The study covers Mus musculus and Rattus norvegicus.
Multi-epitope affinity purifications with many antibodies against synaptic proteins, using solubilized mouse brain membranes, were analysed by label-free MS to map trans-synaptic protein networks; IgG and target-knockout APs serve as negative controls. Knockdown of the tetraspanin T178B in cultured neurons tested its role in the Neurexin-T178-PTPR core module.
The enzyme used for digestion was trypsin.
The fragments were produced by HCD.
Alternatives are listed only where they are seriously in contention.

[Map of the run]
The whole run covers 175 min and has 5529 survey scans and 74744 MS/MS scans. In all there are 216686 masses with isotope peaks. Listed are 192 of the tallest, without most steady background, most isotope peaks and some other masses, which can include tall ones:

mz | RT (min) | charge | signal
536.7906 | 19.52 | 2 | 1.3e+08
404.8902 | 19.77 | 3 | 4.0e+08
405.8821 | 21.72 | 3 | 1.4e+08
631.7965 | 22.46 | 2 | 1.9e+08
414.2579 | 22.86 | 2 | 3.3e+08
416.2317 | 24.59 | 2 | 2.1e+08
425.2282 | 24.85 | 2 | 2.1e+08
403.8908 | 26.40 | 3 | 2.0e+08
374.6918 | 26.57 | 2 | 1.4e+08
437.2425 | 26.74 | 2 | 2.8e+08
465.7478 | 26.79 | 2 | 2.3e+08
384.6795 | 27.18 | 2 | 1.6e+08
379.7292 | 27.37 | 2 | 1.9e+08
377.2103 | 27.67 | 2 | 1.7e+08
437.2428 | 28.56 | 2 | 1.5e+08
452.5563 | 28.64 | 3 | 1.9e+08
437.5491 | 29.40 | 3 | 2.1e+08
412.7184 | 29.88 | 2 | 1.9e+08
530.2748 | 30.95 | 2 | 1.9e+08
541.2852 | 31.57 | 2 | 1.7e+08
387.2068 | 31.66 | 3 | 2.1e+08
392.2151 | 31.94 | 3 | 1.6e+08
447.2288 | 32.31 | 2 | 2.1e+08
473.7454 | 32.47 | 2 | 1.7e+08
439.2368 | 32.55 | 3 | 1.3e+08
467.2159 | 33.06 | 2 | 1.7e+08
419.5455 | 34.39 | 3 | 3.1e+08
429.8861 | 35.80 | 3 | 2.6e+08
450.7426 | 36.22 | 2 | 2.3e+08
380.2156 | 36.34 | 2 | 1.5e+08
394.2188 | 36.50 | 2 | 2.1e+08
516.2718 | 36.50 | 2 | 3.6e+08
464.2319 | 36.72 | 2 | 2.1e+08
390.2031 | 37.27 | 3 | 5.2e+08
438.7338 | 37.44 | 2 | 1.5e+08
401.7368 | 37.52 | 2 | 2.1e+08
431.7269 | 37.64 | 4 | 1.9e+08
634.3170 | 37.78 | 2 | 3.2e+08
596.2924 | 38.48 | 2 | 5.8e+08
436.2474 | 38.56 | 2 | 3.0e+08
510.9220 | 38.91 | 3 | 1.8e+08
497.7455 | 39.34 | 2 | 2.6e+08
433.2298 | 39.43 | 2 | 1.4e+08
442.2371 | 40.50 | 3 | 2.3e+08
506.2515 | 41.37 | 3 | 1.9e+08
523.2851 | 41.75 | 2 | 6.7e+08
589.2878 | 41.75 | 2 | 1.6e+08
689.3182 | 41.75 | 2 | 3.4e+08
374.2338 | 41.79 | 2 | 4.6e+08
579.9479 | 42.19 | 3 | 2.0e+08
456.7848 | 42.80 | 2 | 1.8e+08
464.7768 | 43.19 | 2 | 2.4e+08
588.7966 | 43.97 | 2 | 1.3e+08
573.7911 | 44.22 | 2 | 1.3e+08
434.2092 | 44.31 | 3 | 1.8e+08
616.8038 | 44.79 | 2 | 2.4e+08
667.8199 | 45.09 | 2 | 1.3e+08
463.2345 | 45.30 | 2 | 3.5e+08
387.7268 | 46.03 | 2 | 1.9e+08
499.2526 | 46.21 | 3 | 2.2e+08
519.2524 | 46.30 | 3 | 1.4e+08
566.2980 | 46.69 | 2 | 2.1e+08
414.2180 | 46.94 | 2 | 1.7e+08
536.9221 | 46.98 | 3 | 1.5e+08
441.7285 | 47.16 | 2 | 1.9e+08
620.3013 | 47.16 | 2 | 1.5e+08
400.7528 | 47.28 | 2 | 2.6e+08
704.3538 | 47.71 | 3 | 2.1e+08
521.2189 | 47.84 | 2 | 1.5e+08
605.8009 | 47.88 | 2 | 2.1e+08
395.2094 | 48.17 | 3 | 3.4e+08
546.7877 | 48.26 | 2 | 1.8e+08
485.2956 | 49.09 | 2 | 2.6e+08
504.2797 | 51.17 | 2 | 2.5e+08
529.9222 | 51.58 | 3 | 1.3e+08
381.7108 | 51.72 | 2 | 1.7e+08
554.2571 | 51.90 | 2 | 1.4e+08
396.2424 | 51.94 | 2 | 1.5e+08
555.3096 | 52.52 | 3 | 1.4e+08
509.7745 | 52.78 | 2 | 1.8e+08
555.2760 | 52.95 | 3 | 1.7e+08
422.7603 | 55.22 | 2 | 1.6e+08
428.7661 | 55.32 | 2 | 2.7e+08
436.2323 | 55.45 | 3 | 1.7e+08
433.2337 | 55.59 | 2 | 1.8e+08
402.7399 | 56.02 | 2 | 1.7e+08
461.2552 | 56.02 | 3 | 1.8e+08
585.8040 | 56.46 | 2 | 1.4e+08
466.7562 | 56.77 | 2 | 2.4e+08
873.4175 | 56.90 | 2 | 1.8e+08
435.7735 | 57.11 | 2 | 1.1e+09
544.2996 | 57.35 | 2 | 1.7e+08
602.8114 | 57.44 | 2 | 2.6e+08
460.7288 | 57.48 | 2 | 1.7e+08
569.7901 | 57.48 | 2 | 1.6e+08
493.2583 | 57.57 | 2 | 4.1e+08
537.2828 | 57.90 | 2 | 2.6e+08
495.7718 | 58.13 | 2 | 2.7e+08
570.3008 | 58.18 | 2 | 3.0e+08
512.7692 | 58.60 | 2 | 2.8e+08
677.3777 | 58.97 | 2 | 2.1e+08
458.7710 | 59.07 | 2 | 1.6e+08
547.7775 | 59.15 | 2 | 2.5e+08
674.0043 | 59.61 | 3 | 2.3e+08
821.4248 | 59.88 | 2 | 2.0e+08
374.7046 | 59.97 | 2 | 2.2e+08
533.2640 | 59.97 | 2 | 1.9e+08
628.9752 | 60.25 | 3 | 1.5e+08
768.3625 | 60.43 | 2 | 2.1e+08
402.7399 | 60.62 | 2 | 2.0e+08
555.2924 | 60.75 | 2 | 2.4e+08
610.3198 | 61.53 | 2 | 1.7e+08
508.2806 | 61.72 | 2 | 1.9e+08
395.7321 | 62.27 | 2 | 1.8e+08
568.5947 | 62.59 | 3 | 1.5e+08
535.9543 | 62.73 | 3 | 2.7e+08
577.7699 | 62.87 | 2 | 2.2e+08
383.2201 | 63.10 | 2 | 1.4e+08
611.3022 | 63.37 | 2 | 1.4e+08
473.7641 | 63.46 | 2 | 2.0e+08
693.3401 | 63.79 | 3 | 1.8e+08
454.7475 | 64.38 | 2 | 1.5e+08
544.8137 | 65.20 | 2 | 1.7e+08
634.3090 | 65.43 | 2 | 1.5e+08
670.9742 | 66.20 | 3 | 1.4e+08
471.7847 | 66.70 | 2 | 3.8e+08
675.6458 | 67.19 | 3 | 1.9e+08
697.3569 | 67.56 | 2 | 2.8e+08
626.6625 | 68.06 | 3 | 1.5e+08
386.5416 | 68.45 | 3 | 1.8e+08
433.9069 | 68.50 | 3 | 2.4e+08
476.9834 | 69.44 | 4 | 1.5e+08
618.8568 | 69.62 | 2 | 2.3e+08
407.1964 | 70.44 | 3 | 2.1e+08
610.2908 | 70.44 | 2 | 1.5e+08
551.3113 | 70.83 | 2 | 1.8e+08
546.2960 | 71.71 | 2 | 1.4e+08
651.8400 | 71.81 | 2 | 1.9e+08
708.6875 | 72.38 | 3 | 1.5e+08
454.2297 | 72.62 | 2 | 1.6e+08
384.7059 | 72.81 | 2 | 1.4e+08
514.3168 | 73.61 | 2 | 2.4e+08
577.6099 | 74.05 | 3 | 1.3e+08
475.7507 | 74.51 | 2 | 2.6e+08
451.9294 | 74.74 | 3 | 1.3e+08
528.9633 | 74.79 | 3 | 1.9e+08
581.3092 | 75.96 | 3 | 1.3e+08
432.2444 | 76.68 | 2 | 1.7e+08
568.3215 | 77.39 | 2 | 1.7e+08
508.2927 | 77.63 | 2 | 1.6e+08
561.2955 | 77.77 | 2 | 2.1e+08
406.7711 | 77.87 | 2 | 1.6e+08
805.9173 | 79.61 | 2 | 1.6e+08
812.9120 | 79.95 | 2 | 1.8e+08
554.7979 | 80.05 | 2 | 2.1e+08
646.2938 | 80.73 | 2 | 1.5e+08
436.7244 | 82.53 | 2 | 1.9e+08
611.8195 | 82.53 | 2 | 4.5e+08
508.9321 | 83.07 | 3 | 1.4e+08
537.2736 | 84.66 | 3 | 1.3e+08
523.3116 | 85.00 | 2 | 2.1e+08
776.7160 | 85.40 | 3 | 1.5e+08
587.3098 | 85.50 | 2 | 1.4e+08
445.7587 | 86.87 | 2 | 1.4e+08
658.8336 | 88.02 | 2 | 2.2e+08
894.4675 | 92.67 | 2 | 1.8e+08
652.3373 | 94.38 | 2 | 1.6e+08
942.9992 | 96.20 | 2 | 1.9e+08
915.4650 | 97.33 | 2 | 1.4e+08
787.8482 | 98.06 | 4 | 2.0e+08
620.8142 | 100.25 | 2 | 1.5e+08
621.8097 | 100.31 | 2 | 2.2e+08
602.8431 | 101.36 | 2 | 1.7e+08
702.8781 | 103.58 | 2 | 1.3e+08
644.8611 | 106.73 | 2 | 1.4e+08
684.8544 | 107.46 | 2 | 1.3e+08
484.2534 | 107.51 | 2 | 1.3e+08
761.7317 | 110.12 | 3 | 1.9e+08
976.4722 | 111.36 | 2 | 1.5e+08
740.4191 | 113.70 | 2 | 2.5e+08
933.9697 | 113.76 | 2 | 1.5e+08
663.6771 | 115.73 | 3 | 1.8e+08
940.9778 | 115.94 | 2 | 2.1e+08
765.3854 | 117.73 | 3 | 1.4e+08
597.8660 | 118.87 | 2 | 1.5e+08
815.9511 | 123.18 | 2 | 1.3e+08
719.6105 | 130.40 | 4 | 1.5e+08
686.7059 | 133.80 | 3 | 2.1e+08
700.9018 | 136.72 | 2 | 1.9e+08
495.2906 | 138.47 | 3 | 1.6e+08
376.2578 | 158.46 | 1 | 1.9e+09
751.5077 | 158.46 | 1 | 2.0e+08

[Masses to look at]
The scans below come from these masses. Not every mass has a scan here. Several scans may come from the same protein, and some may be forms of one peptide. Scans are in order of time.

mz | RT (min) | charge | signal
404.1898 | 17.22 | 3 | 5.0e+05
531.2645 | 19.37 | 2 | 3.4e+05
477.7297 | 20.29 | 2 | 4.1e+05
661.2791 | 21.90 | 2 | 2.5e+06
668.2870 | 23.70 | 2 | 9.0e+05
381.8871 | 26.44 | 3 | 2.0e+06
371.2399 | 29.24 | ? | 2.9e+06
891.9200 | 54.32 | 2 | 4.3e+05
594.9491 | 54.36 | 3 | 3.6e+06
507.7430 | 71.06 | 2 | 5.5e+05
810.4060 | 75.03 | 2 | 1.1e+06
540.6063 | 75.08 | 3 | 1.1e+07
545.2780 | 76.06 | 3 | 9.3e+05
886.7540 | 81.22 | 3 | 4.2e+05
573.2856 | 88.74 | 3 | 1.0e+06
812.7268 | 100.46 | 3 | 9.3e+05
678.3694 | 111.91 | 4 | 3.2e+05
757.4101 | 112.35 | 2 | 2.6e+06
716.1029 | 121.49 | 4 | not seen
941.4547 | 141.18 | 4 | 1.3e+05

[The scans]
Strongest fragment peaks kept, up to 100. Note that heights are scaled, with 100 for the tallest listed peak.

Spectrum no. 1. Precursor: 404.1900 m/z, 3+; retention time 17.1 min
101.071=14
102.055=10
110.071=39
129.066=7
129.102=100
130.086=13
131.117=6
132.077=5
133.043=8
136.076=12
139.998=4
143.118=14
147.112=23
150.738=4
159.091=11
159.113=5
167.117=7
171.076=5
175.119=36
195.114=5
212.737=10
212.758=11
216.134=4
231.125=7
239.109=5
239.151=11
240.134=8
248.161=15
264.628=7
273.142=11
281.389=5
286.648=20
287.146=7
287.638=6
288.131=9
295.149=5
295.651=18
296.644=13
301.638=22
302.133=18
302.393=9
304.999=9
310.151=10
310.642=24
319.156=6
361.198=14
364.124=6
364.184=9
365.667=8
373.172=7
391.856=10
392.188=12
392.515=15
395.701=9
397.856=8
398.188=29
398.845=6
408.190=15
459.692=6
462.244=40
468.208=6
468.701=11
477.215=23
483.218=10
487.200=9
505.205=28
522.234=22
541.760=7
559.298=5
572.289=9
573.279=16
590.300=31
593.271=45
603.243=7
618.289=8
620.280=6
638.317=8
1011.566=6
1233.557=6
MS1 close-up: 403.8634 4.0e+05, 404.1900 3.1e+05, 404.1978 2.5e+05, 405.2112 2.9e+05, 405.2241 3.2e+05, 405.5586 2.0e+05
Shortlist: no reliable match

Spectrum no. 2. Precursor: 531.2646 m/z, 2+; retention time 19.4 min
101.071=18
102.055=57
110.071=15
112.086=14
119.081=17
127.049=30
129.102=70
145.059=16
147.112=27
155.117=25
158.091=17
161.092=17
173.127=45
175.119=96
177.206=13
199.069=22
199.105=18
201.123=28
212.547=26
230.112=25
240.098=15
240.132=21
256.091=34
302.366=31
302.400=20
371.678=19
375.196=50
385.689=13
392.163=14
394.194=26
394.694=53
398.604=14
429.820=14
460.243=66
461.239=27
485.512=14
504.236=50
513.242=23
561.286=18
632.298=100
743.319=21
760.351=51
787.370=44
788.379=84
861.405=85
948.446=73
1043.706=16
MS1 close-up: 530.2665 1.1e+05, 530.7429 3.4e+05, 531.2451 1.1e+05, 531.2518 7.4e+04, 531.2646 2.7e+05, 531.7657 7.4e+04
Shortlist: {"LSTQQEAER": "99%"}
Source protein: Histone deacetylase 5 (Hdac5, Q9Z2V6)
Explained peaks: 101.071 -> imm Q; 102.055 -> imm E; 112.086 -> imm R-NH3; 158.091 -> y1-NH3; 173.127 -> a2; 175.119 -> y1; 201.123 -> b2; 371.678 -> y6-H2O^2; 375.196 -> y3; 504.236 -> y4; 632.298 -> y5; 743.319 -> y6-NH3; 760.351 -> y6; 861.405 -> y7; 948.446 -> y8

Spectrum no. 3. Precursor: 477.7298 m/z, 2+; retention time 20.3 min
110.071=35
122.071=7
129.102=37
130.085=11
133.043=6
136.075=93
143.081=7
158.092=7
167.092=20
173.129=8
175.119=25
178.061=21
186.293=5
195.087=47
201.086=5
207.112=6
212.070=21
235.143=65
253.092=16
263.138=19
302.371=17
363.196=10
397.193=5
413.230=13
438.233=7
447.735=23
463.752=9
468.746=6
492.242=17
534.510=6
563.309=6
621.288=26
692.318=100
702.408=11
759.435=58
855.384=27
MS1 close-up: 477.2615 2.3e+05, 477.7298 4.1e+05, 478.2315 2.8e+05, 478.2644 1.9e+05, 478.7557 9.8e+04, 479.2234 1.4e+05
Shortlist: {"VYAEETSR": "99%"}
Source protein: NAC-alpha domain-containing protein 1 (Nacad, Q5SWP3)
Explained peaks: 136.075 -> imm Y; 158.092 -> y1-NH3; 175.119 -> y1; 201.086 -> internal AE; 235.143 -> a2; 263.138 -> b2; 363.196 -> y3; 492.242 -> y4; 621.288 -> y5; 692.318 -> y6; 855.384 -> y7

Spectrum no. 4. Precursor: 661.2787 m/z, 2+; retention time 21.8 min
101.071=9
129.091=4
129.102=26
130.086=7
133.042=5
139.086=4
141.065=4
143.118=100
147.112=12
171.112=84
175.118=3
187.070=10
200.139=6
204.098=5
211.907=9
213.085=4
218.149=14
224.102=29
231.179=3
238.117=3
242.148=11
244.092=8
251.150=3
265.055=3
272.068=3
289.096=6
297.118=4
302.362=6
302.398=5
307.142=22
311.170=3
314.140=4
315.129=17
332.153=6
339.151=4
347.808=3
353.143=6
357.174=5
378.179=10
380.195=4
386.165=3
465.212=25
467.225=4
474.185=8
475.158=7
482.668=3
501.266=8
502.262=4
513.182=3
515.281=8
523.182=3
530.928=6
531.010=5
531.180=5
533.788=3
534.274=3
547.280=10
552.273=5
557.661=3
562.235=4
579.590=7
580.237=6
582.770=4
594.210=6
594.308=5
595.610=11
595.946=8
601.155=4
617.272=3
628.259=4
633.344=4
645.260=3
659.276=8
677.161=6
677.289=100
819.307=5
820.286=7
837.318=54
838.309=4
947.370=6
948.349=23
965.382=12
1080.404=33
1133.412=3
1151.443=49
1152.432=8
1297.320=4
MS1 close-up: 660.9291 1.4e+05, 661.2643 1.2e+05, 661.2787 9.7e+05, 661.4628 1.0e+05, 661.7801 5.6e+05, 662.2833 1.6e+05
Shortlist: {"AVADQC(cam)PDSAC(cam)K": "99%"}
Source protein: Catenin alpha-2 (Ctnna2, Q61301)
Explained peaks: 101.071 -> imm Q; 129.102 -> y1-H2O; 130.086 -> y1-NH3; 133.042 -> imm C(cam); 143.118 -> a2; 147.112 -> y1; 171.112 -> b2; 187.070 -> internal AD; 213.085 -> internal PD; 242.148 -> b3; 244.092 -> internal DQ; 289.096 -> internal QC(cam); 307.142 -> y2; 315.129 -> internal ADQ; 339.151 -> y6^2; 357.174 -> b4; 378.179 -> y3; 465.212 -> y4; 467.225 -> b5-H2O; 474.185 -> y8-H2O^2; 475.158 -> internal ADQC(cam); 531.180 -> internal PDSAC(cam); 580.237 -> y5; 617.272 -> a6; 645.260 -> b6; 659.276 -> y6-H2O; 677.289 -> y6; 819.307 -> y7-H2O; 820.286 -> y7-NH3; 837.318 -> y7; 838.309 -> y7 isotope; 947.370 -> y8-H2O; 948.349 -> y8-NH3; 965.382 -> y8; 1080.404 -> y9; 1151.443 -> y10; 1152.432 -> y10 isotope

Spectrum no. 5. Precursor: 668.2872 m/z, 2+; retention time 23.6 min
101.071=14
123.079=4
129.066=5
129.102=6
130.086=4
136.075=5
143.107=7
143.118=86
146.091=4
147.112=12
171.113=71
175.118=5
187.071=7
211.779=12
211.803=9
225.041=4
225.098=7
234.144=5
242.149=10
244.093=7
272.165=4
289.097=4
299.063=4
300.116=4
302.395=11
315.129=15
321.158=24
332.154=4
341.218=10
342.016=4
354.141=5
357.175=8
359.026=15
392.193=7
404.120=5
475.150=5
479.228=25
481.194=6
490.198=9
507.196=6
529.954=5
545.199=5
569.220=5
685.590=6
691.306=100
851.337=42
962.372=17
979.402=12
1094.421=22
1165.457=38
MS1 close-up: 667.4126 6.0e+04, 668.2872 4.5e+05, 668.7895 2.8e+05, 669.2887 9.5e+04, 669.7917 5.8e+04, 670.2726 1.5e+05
Relative to scan 4, this peptide measures about 14.02 Da heavier. Shared peaks include that scan's b2, b3, b4 and y1. Shifted by that mass: that scan's y2 to 321.158, y3 to 392.193, y4 to 479.228, y6 to 691.306, y7 to 851.337.
Shortlist: {"AVADQC(cam)PDSAC(pam)K": "90%"}
Source protein: Catenin alpha-2 (Ctnna2, Q61301)
Explained peaks: 101.071 -> imm Q; 129.102 -> y1-H2O; 130.086 -> y1-NH3; 143.118 -> a2; 147.112 -> y1; 171.113 -> b2; 187.071 -> internal AD; 242.149 -> b3; 244.093 -> internal DQ; 289.097 -> internal QC(cam); 300.116 -> internal PDS; 315.129 -> internal ADQ; 321.158 -> y2; 357.175 -> b4; 392.193 -> y3; 404.120 -> internal DQC(cam); 479.228 -> y4; 481.194 -> y8-H2O^2; 490.198 -> y8^2; 545.199 -> internal PDSAC(pam); 691.306 -> y6; 851.337 -> y7; 962.372 -> y8-NH3; 979.402 -> y8; 1094.421 -> y9; 1165.457 -> y10

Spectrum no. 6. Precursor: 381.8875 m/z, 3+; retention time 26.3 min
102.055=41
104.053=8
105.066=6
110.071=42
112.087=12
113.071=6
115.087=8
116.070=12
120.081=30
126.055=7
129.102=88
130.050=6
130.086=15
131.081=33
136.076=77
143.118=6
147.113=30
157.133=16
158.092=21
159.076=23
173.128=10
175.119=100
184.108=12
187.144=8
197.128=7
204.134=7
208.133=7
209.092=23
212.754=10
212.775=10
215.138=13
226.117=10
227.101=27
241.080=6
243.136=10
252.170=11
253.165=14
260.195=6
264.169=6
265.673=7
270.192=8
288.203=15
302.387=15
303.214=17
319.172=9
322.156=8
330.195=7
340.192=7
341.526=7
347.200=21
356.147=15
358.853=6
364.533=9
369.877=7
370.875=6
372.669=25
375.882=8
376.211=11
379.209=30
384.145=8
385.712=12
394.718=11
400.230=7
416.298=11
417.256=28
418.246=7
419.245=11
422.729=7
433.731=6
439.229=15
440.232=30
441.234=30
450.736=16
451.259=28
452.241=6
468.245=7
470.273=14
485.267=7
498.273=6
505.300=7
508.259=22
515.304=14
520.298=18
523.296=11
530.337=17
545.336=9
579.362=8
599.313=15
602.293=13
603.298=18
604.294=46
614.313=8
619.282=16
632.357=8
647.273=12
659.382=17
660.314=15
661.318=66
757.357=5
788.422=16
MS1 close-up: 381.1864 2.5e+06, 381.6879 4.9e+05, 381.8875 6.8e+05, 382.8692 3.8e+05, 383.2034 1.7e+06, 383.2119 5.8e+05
Shortlist: not identified

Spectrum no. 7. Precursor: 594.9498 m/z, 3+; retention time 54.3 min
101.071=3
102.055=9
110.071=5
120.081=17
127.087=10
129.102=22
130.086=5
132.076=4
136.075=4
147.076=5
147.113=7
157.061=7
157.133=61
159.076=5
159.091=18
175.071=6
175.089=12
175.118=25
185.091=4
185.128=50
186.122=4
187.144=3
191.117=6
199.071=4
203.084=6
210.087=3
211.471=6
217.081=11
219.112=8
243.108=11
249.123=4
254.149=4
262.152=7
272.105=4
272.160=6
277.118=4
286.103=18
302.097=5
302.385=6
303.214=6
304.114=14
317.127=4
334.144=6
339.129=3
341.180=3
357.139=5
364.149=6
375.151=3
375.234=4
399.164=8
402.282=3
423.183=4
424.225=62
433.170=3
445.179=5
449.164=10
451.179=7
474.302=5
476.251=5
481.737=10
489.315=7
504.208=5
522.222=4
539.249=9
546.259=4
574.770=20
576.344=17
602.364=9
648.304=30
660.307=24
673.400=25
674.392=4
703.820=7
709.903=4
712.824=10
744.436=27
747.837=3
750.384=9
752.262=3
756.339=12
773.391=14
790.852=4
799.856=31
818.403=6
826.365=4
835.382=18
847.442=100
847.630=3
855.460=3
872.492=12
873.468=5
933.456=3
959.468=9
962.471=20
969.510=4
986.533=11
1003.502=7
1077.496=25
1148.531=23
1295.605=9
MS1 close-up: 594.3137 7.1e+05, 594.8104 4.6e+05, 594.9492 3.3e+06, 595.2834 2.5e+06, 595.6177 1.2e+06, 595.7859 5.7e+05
Shortlist: {"IASSEFADDPC(pam)SSVKR": "90%"}
Source protein: Catenin alpha-2 (Ctnna2, Q61301)
Explained peaks: 102.055 -> imm E; 120.081 -> imm F; 147.076 -> internal SS-CO; 157.061 -> internal SS-H2O; 157.133 -> a2; 159.076 -> internal AS; 175.071 -> internal SS; 175.118 -> y1; 185.128 -> b2; 191.117 -> internal FA-CO; 199.071 -> internal SE-H2O; 217.081 -> internal SE; 219.112 -> internal FA; 249.123 -> internal EF-CO; 254.149 -> b3-H2O; 272.105 -> internal PC(pam); 272.160 -> b3; 277.118 -> internal EF; 286.103 -> internal SSE-H2O; 302.097 -> internal ADD; 303.214 -> y2; 304.114 -> internal SSE; 334.144 -> internal FAD; 341.180 -> b4-H2O; 364.149 -> internal SEF; 375.151 -> internal ASSE; 402.282 -> y3; 424.225 -> y7^2; 449.164 -> internal FADD; 451.179 -> internal SSEF; 481.737 -> y8^2; 489.315 -> y4; 539.249 -> y9^2; 574.770 -> y10^2; 576.344 -> y5; 648.304 -> y11^2; 703.820 -> y12-H2O^2; 712.824 -> y12^2; 750.384 -> y6; 756.339 -> y13^2; 790.852 -> y14-H2O^2; 799.856 -> y14^2; 826.365 -> y15-H2O^2; 835.382 -> y15^2; 847.442 -> y7; 962.471 -> y8; 1077.496 -> y9; 1148.531 -> y10; 1295.605 -> y11

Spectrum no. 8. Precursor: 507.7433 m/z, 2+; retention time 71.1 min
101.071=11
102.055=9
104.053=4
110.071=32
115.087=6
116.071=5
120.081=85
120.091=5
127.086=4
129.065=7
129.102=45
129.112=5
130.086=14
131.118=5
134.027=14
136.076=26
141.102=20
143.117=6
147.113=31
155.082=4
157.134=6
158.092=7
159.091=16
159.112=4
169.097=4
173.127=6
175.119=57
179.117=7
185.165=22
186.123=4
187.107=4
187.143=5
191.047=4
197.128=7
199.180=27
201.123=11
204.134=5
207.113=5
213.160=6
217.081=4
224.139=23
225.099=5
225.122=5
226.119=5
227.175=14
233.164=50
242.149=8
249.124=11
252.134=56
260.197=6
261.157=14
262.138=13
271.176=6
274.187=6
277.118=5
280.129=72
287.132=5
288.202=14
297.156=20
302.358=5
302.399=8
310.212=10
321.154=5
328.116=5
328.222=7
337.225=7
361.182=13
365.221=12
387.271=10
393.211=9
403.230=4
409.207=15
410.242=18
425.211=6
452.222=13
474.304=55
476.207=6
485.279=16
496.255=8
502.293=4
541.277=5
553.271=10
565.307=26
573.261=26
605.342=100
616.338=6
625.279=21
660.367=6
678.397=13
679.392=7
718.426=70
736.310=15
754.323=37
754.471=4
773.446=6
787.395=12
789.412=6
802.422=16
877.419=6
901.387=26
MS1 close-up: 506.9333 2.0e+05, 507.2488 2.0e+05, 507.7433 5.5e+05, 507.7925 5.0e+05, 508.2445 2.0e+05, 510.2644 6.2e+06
Shortlist: {"LFESEFDK": "99%"}
Source protein: DmX-like protein 1 (Dmxl1, Q6PNC0)
Explained peaks: 102.055 -> imm E; 120.081 -> imm F; 129.102 -> y1-H2O; 130.086 -> y1-NH3; 147.113 -> y1; 233.164 -> a2; 261.157 -> b2; 262.138 -> y2; 409.207 -> y3; 625.279 -> y5; 736.310 -> y6-H2O; 754.323 -> y6; 901.387 -> y7

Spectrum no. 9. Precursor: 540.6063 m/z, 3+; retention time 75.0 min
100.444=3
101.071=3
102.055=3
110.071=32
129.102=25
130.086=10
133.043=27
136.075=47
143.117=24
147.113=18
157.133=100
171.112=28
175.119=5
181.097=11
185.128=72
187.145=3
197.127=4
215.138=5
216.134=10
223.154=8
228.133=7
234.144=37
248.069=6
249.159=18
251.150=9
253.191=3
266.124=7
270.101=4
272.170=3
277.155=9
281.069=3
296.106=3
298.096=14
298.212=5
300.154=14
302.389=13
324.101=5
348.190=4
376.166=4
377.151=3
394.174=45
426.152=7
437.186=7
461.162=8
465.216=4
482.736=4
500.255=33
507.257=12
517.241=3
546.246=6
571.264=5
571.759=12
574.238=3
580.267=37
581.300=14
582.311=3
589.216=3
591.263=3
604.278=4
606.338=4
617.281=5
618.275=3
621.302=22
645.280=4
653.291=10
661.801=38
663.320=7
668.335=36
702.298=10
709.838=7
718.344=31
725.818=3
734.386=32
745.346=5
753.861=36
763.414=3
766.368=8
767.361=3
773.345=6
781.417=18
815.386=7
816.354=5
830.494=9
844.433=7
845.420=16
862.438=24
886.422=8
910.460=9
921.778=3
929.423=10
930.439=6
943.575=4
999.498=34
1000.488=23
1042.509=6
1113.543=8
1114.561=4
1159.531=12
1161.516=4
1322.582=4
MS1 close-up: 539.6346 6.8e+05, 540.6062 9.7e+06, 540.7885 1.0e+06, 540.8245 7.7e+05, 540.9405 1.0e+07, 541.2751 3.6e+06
Shortlist: {"IALYC(cam)HQLNIC(cam)SK": "99%"}
Source protein: Catenin alpha-2 (Ctnna2, Q61301) (or a close relative)
Explained peaks: 101.071 -> imm Q; 110.071 -> imm H; 129.102 -> y1-H2O; 130.086 -> y1-NH3; 133.043 -> imm C(cam); 136.075 -> imm Y; 147.113 -> y1; 157.133 -> a2; 185.128 -> b2; 216.134 -> y2-H2O; 228.133 -> internal LN; 234.144 -> y2; 248.069 -> internal C(cam)S; 249.159 -> internal LY-CO; 266.124 -> internal HQ; 270.101 -> internal C(cam)H-CO; 277.155 -> internal LY; 296.106 -> internal YC(cam)-CO; 298.096 -> internal C(cam)H; 298.212 -> b3; 324.101 -> internal YC(cam); 348.190 -> internal ALY; 376.166 -> y3-H2O; 377.151 -> y3-NH3; 394.174 -> y3; 426.152 -> internal C(cam)HQ; 437.186 -> internal LYC(cam); 461.162 -> internal YC(cam)H; 500.255 -> b8^2; 507.257 -> y4; 571.264 -> y9-H2O^2; 571.759 -> y9-NH3^2; 574.238 -> internal LYC(cam)H; 580.267 -> y9^2; 589.216 -> internal YC(cam)HQ; 604.278 -> y5-NH3; 621.302 -> b5; 653.291 -> y10-NH3^2; 661.801 -> y10^2; 718.344 -> y11^2; 734.386 -> y6; 745.346 -> y12-NH3^2; 753.861 -> y12^2; 844.433 -> y7-H2O; 845.420 -> y7-NH3; 862.438 -> y7; 886.422 -> b7; 999.498 -> b8; 1000.488 -> b8 isotope; 1113.543 -> b9; 1114.561 -> b9 isotope; 1159.531 -> y9; 1322.582 -> y10

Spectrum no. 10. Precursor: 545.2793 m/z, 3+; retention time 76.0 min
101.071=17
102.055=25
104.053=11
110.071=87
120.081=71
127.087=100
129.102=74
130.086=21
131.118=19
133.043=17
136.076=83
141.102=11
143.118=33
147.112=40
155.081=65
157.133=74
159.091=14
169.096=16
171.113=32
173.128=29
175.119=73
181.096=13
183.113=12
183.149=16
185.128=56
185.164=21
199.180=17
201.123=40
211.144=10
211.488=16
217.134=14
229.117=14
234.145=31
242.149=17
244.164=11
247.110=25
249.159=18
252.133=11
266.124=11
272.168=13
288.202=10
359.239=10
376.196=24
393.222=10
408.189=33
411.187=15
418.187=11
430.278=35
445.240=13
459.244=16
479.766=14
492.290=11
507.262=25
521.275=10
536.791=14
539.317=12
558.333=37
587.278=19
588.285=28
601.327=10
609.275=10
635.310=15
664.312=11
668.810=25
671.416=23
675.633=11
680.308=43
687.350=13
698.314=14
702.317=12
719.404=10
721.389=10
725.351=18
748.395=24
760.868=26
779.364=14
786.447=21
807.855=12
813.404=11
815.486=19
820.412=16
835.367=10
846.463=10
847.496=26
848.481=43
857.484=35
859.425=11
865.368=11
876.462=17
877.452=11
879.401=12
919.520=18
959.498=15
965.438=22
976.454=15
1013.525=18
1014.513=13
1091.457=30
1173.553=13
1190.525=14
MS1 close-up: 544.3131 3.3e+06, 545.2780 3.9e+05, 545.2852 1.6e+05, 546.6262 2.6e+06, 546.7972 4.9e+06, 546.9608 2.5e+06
Compared with scan 9, this peptide measures about 14.02 Da heavier. Shared peaks include scan 9's b2, y1 and y2. Shifted by that mass: that scan's y3 to 408.189, y4 to 521.275, y6 to 748.395, y7 to 876.462, y9 to 1173.553.
Shortlist: {"IALYC(cam)HQLNIC(pam)SK": "90%"}
Source protein: Catenin alpha-2 (Ctnna2, Q61301) (or a close relative)
Explained peaks: 101.071 -> imm Q; 110.071 -> imm H; 129.102 -> y1-H2O; 130.086 -> y1-NH3; 133.043 -> imm C(cam); 136.076 -> imm Y; 147.112 -> y1; 157.133 -> a2; 185.128 -> b2; 234.145 -> y2; 252.133 -> y4-H2O^2; 408.189 -> y3; 507.262 -> y8^2; 521.275 -> y4; 587.278 -> y9^2; 635.310 -> y5; 668.810 -> y10^2; 725.351 -> y11^2; 748.395 -> y6; 760.868 -> y12^2; 859.425 -> y7-NH3; 876.462 -> y7; 877.452 -> y7 isotope; 1013.525 -> y8; 1014.513 -> y8 isotope; 1173.553 -> y9

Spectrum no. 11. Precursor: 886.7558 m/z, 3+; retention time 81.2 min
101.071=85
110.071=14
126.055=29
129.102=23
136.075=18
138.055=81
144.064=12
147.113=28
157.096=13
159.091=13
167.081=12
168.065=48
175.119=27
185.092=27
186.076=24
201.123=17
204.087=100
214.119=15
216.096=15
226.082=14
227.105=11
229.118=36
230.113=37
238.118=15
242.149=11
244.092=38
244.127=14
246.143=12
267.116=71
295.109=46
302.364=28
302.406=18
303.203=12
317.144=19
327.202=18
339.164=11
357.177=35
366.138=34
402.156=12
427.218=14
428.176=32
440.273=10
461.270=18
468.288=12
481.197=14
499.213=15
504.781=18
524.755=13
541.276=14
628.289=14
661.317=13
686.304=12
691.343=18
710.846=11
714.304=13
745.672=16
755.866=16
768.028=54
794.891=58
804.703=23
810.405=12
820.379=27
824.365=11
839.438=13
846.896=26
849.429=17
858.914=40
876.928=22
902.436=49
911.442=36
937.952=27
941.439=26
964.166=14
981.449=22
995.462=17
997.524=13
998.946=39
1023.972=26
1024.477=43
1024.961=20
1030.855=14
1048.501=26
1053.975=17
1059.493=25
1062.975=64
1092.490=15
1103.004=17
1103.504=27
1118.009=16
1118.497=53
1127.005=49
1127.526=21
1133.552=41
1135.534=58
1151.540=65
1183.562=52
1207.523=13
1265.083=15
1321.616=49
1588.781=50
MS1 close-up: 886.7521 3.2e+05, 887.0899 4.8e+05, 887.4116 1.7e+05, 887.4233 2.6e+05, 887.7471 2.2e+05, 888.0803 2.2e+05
Shortlist: {"IDQPSAGDASGAPAVWSHGYTEASGVK": "99%"}
Source protein: PH domain leucine-rich repeat-containing protein phosphatase 1 (Phlpp1, Q8CHE4)
Explained peaks: 101.071 -> imm Q; 110.071 -> imm H; 129.102 -> y1-H2O; 136.075 -> imm Y; 147.113 -> y1; 159.091 -> imm W; 201.123 -> a2; 216.096 -> internal SAG; 229.118 -> b2; 244.092 -> internal AGD; 244.127 -> internal SGV; 303.203 -> y3; 339.164 -> b3-H2O; 357.177 -> b3; 428.176 -> internal DQPS; 461.270 -> y5; 499.213 -> internal PSAGDA; 524.755 -> y10^2; 541.276 -> internal PAVWS; 661.317 -> y12^2; 710.846 -> y13^2; 768.028 -> y24^3; 794.891 -> y15^2; 858.914 -> y17^2; 902.436 -> y18^2; 911.442 -> y9; 937.952 -> y19^2; 995.462 -> y20^2; 1023.972 -> y21^2; 1024.477 -> y21^2 isotope; 1048.501 -> y10; 1059.493 -> y22^2; 1103.004 -> y23^2; 1103.504 -> y23^2 isotope; 1118.497 -> y11-NH3; 1135.534 -> y11; 1151.540 -> y24^2; 1321.616 -> y12; 1588.781 -> y15

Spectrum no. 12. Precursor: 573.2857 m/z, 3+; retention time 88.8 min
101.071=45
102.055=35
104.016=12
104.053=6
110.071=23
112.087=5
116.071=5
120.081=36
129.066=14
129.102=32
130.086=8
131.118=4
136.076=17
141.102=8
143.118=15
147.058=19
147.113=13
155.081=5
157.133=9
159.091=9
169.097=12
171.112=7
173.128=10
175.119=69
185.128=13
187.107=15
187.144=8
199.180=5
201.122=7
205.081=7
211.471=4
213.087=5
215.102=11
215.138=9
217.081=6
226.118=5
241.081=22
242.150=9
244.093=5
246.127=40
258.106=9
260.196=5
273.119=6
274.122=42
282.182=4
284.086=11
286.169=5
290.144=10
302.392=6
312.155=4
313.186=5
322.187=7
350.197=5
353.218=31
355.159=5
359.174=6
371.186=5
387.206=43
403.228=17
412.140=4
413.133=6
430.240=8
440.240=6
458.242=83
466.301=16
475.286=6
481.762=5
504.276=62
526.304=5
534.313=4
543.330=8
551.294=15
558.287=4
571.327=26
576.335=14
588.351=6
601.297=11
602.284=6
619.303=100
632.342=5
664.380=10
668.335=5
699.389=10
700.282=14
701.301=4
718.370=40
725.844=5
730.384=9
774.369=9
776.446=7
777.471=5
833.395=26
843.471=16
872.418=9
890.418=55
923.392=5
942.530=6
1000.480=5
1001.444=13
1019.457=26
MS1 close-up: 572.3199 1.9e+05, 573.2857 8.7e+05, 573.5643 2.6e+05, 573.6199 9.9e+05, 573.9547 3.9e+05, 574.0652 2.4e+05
Shortlist: {"C(pam)VIALQEGDVDTLDR": "70%"}
Source protein: Catenin alpha-2 (Ctnna2, Q61301), if the peptide is right
Explained peaks: 101.071 -> imm Q; 102.055 -> imm E; 112.087 -> imm R-NH3; 147.058 -> a1; 157.133 -> internal IA-CO; 175.119 -> y1; 185.128 -> internal IA; 187.107 -> internal DV-CO; 187.144 -> internal TL-CO; 215.102 -> internal DV; 215.138 -> internal TL; 217.081 -> internal DT; 242.150 -> internal LQ; 246.127 -> a2; 258.106 -> internal QE; 273.119 -> y2-NH3; 274.122 -> b2; 290.144 -> y2; 313.186 -> internal ALQ; 371.186 -> internal LQE; 387.206 -> b3; 403.228 -> y3; 430.240 -> a4; 458.242 -> b4; 504.276 -> y4; 543.330 -> a5; 571.327 -> b5; 601.297 -> y5-H2O; 602.284 -> y5-NH3; 619.303 -> y5; 699.389 -> b6; 718.370 -> y6; 833.395 -> y7; 872.418 -> y8-H2O; 890.418 -> y8; 1000.480 -> b9; 1001.444 -> y9-H2O; 1019.457 -> y9

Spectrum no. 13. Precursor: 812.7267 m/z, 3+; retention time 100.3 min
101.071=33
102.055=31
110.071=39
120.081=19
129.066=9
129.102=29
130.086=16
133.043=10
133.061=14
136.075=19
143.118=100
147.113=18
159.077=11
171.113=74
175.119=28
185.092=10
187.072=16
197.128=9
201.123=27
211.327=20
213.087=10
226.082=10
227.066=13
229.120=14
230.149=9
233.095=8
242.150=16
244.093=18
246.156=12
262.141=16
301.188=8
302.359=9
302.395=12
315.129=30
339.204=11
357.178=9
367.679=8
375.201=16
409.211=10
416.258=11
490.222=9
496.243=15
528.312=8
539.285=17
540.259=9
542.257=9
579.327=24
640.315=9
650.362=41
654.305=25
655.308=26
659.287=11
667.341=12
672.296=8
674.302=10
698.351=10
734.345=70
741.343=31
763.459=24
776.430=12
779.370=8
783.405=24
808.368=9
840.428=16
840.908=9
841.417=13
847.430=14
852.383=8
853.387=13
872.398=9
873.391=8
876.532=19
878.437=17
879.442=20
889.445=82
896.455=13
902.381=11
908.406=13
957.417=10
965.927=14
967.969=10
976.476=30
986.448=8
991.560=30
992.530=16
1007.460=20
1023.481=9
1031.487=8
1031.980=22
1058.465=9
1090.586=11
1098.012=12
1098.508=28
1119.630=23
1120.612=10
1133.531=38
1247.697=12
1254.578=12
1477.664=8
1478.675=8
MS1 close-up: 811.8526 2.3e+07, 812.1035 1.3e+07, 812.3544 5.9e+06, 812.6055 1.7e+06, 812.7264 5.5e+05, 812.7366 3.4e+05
Relative to scan 5, this peptide measures about 1100.60 Da heavier. The peaks in common include that scan's b2, b3 and b4. Moved by the same mass: that scan's y1 to 1247.697 (y10 here).
Shortlist: {"AVADQC(pam)PDSAC(cam)KQDLLAYLQR": "90%"}
Source protein: Catenin alpha-2 (Ctnna2, Q61301)
Explained peaks: 101.071 -> imm Q; 133.043 -> imm C(cam); 136.075 -> imm Y; 143.118 -> a2; 171.113 -> b2; 175.119 -> y1; 242.150 -> b3; 315.129 -> internal ADQ; 357.178 -> b4; 416.258 -> y3; 579.327 -> y4; 650.362 -> y5; 659.287 -> b6; 763.459 -> y6; 783.405 -> y13^2; 840.908 -> y14^2; 841.417 -> y14^2 isotope; 876.532 -> y7; 889.445 -> y15^2; 967.969 -> y16-NH3^2; 976.476 -> y16^2; 991.560 -> y8; 1031.487 -> y17-H2O^2; 1031.980 -> y17-NH3^2; 1098.012 -> y18^2; 1098.508 -> y18^2 isotope; 1119.630 -> y9; 1133.531 -> y19^2; 1247.697 -> y10

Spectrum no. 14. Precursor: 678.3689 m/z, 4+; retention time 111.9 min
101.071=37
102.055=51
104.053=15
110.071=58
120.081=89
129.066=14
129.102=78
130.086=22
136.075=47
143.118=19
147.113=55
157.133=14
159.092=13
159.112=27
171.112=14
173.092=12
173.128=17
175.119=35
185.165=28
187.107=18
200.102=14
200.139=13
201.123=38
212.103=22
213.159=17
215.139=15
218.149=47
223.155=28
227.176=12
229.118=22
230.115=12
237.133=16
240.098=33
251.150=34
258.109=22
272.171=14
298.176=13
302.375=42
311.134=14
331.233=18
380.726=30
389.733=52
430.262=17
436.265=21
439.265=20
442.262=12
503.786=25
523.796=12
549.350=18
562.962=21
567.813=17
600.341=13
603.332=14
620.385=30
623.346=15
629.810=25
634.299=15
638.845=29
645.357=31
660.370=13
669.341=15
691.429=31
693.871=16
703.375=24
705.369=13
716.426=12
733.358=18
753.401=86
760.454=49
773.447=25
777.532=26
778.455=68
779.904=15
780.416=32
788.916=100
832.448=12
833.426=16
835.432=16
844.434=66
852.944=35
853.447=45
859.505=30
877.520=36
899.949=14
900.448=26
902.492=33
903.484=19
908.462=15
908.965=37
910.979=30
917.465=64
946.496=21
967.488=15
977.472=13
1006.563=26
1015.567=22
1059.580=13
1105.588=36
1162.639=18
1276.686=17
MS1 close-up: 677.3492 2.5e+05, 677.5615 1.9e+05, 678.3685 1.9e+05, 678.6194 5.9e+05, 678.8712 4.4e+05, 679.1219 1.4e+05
Shortlist: {"KAHVLAASVEQATQNFLEKGEQIAK": "99%"}
Source protein: Catenin alpha-2 (Ctnna2, Q61301)
Explained peaks: 101.071 -> imm Q; 102.055 -> imm E; 110.071 -> imm H; 120.081 -> imm F; 129.102 -> y1-H2O; 130.086 -> y1-NH3; 147.113 -> y1; 159.112 -> internal SV-CO; 173.092 -> internal AT; 185.165 -> internal VL-CO; 187.107 -> internal SV; 200.102 -> internal QA; 200.139 -> b2; 201.123 -> y2-NH3; 212.103 -> internal TQ-H2O; 213.159 -> internal VL; 218.149 -> y2; 229.118 -> internal VE; 230.115 -> internal TQ; 237.133 -> internal HV; 240.098 -> internal EQ-H2O; 258.109 -> internal EQ; 331.233 -> y3; 380.726 -> b8-H2O^2; 389.733 -> b8^2; 430.262 -> b9-H2O^2; 436.265 -> b4; 439.265 -> b9^2; 442.262 -> y4-NH3; 503.786 -> b10^2; 549.350 -> b5; 567.813 -> b11^2; 603.332 -> b12^2; 620.385 -> b6; 638.845 -> y11^2; 645.357 -> y6; 691.429 -> b7; 693.871 -> y12-H2O^2; 753.401 -> y13^2; 760.454 -> b8-H2O; 773.447 -> y7; 778.455 -> b8; 779.904 -> y14-H2O^2; 780.416 -> y14-NH3^2; 788.916 -> y14^2; 844.434 -> y15-NH3^2; 852.944 -> y15^2; 853.447 -> y15^2 isotope; 859.505 -> b9-H2O; 877.520 -> b9; 902.492 -> y8; 903.484 -> y8 isotope; 908.462 -> y16-H2O^2; 908.965 -> y16-NH3^2; 917.465 -> y16^2; 1006.563 -> b10; 1015.567 -> y9; 1162.639 -> y10; 1276.686 -> y11

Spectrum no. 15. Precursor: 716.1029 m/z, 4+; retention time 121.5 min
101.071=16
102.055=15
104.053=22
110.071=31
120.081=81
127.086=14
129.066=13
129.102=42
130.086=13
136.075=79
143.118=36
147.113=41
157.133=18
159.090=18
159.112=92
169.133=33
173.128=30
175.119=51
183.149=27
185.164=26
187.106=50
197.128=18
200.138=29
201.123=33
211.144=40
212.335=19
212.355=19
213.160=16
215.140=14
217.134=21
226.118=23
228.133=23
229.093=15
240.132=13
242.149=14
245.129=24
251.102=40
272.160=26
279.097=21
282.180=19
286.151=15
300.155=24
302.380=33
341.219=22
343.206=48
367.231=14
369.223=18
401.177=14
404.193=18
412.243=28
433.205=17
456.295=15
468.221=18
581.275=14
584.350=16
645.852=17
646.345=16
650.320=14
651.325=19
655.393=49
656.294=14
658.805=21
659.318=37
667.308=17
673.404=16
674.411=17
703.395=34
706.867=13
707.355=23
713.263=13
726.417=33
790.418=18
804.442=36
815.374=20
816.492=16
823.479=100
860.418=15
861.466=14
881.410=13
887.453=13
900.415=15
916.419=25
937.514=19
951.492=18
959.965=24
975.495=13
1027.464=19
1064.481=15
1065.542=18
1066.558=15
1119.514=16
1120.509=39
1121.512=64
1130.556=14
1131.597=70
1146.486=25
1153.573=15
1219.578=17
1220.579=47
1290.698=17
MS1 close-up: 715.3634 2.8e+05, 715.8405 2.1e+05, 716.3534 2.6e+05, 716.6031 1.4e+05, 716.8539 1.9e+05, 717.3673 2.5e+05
Shortlist: {"SVTDYDFAPFLNNSPQQNPAAQLPAR": "90%"}
Source protein: Unconventional myosin-VI (Myo6, Q64331)
Explained peaks: 101.071 -> imm Q; 120.081 -> imm F; 136.075 -> imm Y; 159.112 -> a2; 175.119 -> y1; 187.106 -> b2; 240.132 -> internal PAA; 282.180 -> internal LPA; 343.206 -> y3; 412.243 -> y8^2; 456.295 -> y4; 468.221 -> internal PQQN; 584.350 -> y5; 645.852 -> y12^2; 646.345 -> y12^2 isotope; 655.393 -> y6; 726.417 -> y7; 823.479 -> y8; 937.514 -> y9; 1065.542 -> y10; 1066.558 -> y10 isotope; 1290.698 -> y12

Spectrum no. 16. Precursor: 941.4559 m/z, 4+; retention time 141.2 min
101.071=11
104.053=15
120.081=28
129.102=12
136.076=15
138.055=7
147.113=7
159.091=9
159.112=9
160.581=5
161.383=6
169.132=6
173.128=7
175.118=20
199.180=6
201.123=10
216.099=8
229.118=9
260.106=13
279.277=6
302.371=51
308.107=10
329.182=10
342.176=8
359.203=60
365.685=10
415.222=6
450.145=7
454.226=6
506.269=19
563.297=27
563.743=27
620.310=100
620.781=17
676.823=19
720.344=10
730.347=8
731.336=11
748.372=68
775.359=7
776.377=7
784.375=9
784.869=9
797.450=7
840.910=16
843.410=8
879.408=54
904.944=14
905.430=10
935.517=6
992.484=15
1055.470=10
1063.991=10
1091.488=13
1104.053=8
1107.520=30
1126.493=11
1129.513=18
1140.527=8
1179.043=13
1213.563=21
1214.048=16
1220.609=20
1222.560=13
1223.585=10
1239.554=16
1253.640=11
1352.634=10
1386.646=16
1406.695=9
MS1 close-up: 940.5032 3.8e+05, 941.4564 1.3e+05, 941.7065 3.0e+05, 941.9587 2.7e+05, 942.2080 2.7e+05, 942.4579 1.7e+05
Shortlist: {"MTSHHFEGAQILSQLQC(pam)SGMVSVLDLMQGGFPSR": "70%"}
Source protein: Unconventional myosin-VI (Myo6, Q64331), if the peptide is right
Explained peaks: 101.071 -> imm Q; 104.053 -> imm M; 120.081 -> imm F; 173.128 -> internal LS-CO; 175.118 -> y1; 201.123 -> internal LS; 216.099 -> internal SQ; 229.118 -> internal LD; 260.106 -> internal MQ; 329.182 -> internal LSQ; 342.176 -> y3-NH3; 359.203 -> y3; 365.685 -> y7-H2O^2; 415.222 -> internal SVLD; 450.145 -> internal C(pam)SGM; 506.269 -> y4; 563.297 -> y5; 563.743 -> b10^2; 620.310 -> y6; 676.823 -> b12^2; 720.344 -> b13^2; 730.347 -> y7-H2O; 731.336 -> y7-NH3; 748.372 -> y7; 775.359 -> b14-H2O^2; 784.375 -> b14^2; 784.869 -> b14^2 isotope; 840.910 -> b15^2; 879.408 -> y8; 904.944 -> b16^2; 905.430 -> b16^2 isotope; 992.484 -> y9; 1055.470 -> b19-NH3^2; 1063.991 -> b19^2; 1107.520 -> y10; 1126.493 -> b10; 1129.513 -> b20^2; 1179.043 -> b21^2; 1213.563 -> b22-H2O^2; 1214.048 -> b22-NH3^2; 1220.609 -> y11; 1222.560 -> b22^2; 1239.554 -> b11; 1253.640 -> y23-H2O^2; 1352.634 -> b12; 1406.695 -> y13

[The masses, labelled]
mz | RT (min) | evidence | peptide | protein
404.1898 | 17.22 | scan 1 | not assigned | -
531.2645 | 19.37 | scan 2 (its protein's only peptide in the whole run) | LSTQQEAER | Hdac5 (rests on one peptide)
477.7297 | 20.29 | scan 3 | VYAEETSR | Nacad
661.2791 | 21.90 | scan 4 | AVADQC(cam)PDSAC(cam)K | Ctnna2
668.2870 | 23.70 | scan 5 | AVADQC(cam)PDSAC(pam)K | Ctnna2
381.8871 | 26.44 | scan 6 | not assigned | -
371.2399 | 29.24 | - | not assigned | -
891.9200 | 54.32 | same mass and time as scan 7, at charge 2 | IASSEFADDPC(pam)SSVKR | Ctnna2
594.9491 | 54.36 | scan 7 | IASSEFADDPC(pam)SSVKR | Ctnna2
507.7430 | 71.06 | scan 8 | LFESEFDK | Dmxl1
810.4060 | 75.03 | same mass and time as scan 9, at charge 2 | IALYC(cam)HQLNIC(cam)SK | Ctnna2 (or a close relative)
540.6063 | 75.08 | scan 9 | IALYC(cam)HQLNIC(cam)SK | Ctnna2 (or a close relative)
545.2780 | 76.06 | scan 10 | IALYC(cam)HQLNIC(pam)SK | Ctnna2 (or a close relative)
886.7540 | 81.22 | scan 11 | IDQPSAGDASGAPAVWSHGYTEASGVK | Phlpp1
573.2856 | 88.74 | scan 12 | C(pam)VIALQEGDVDTLDR (uncertain) | Ctnna2, if the peptide is right
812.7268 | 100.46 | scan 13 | AVADQC(pam)PDSAC(cam)KQDLLAYLQR | Ctnna2
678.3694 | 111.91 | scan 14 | KAHVLAASVEQATQNFLEKGEQIAK | Ctnna2
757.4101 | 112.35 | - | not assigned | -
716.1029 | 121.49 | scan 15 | SVTDYDFAPFLNNSPQQNPAAQLPAR | Myo6
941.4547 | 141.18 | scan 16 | MTSHHFEGAQILSQLQC(pam)SGMVSVLDLMQGGFPSR (uncertain) | Myo6, if the peptide is right

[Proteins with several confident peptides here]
- Scans 4, 5, 7, 9, 10, 13 and 14: 5 peptides of Catenin alpha-2 (Ctnna2, Q61301). These scans cover residues 56-80, 105-120 and 761-794 of its 953 residues. 1 of the peptides could also come from a close relative. Scan 12 may belong here too.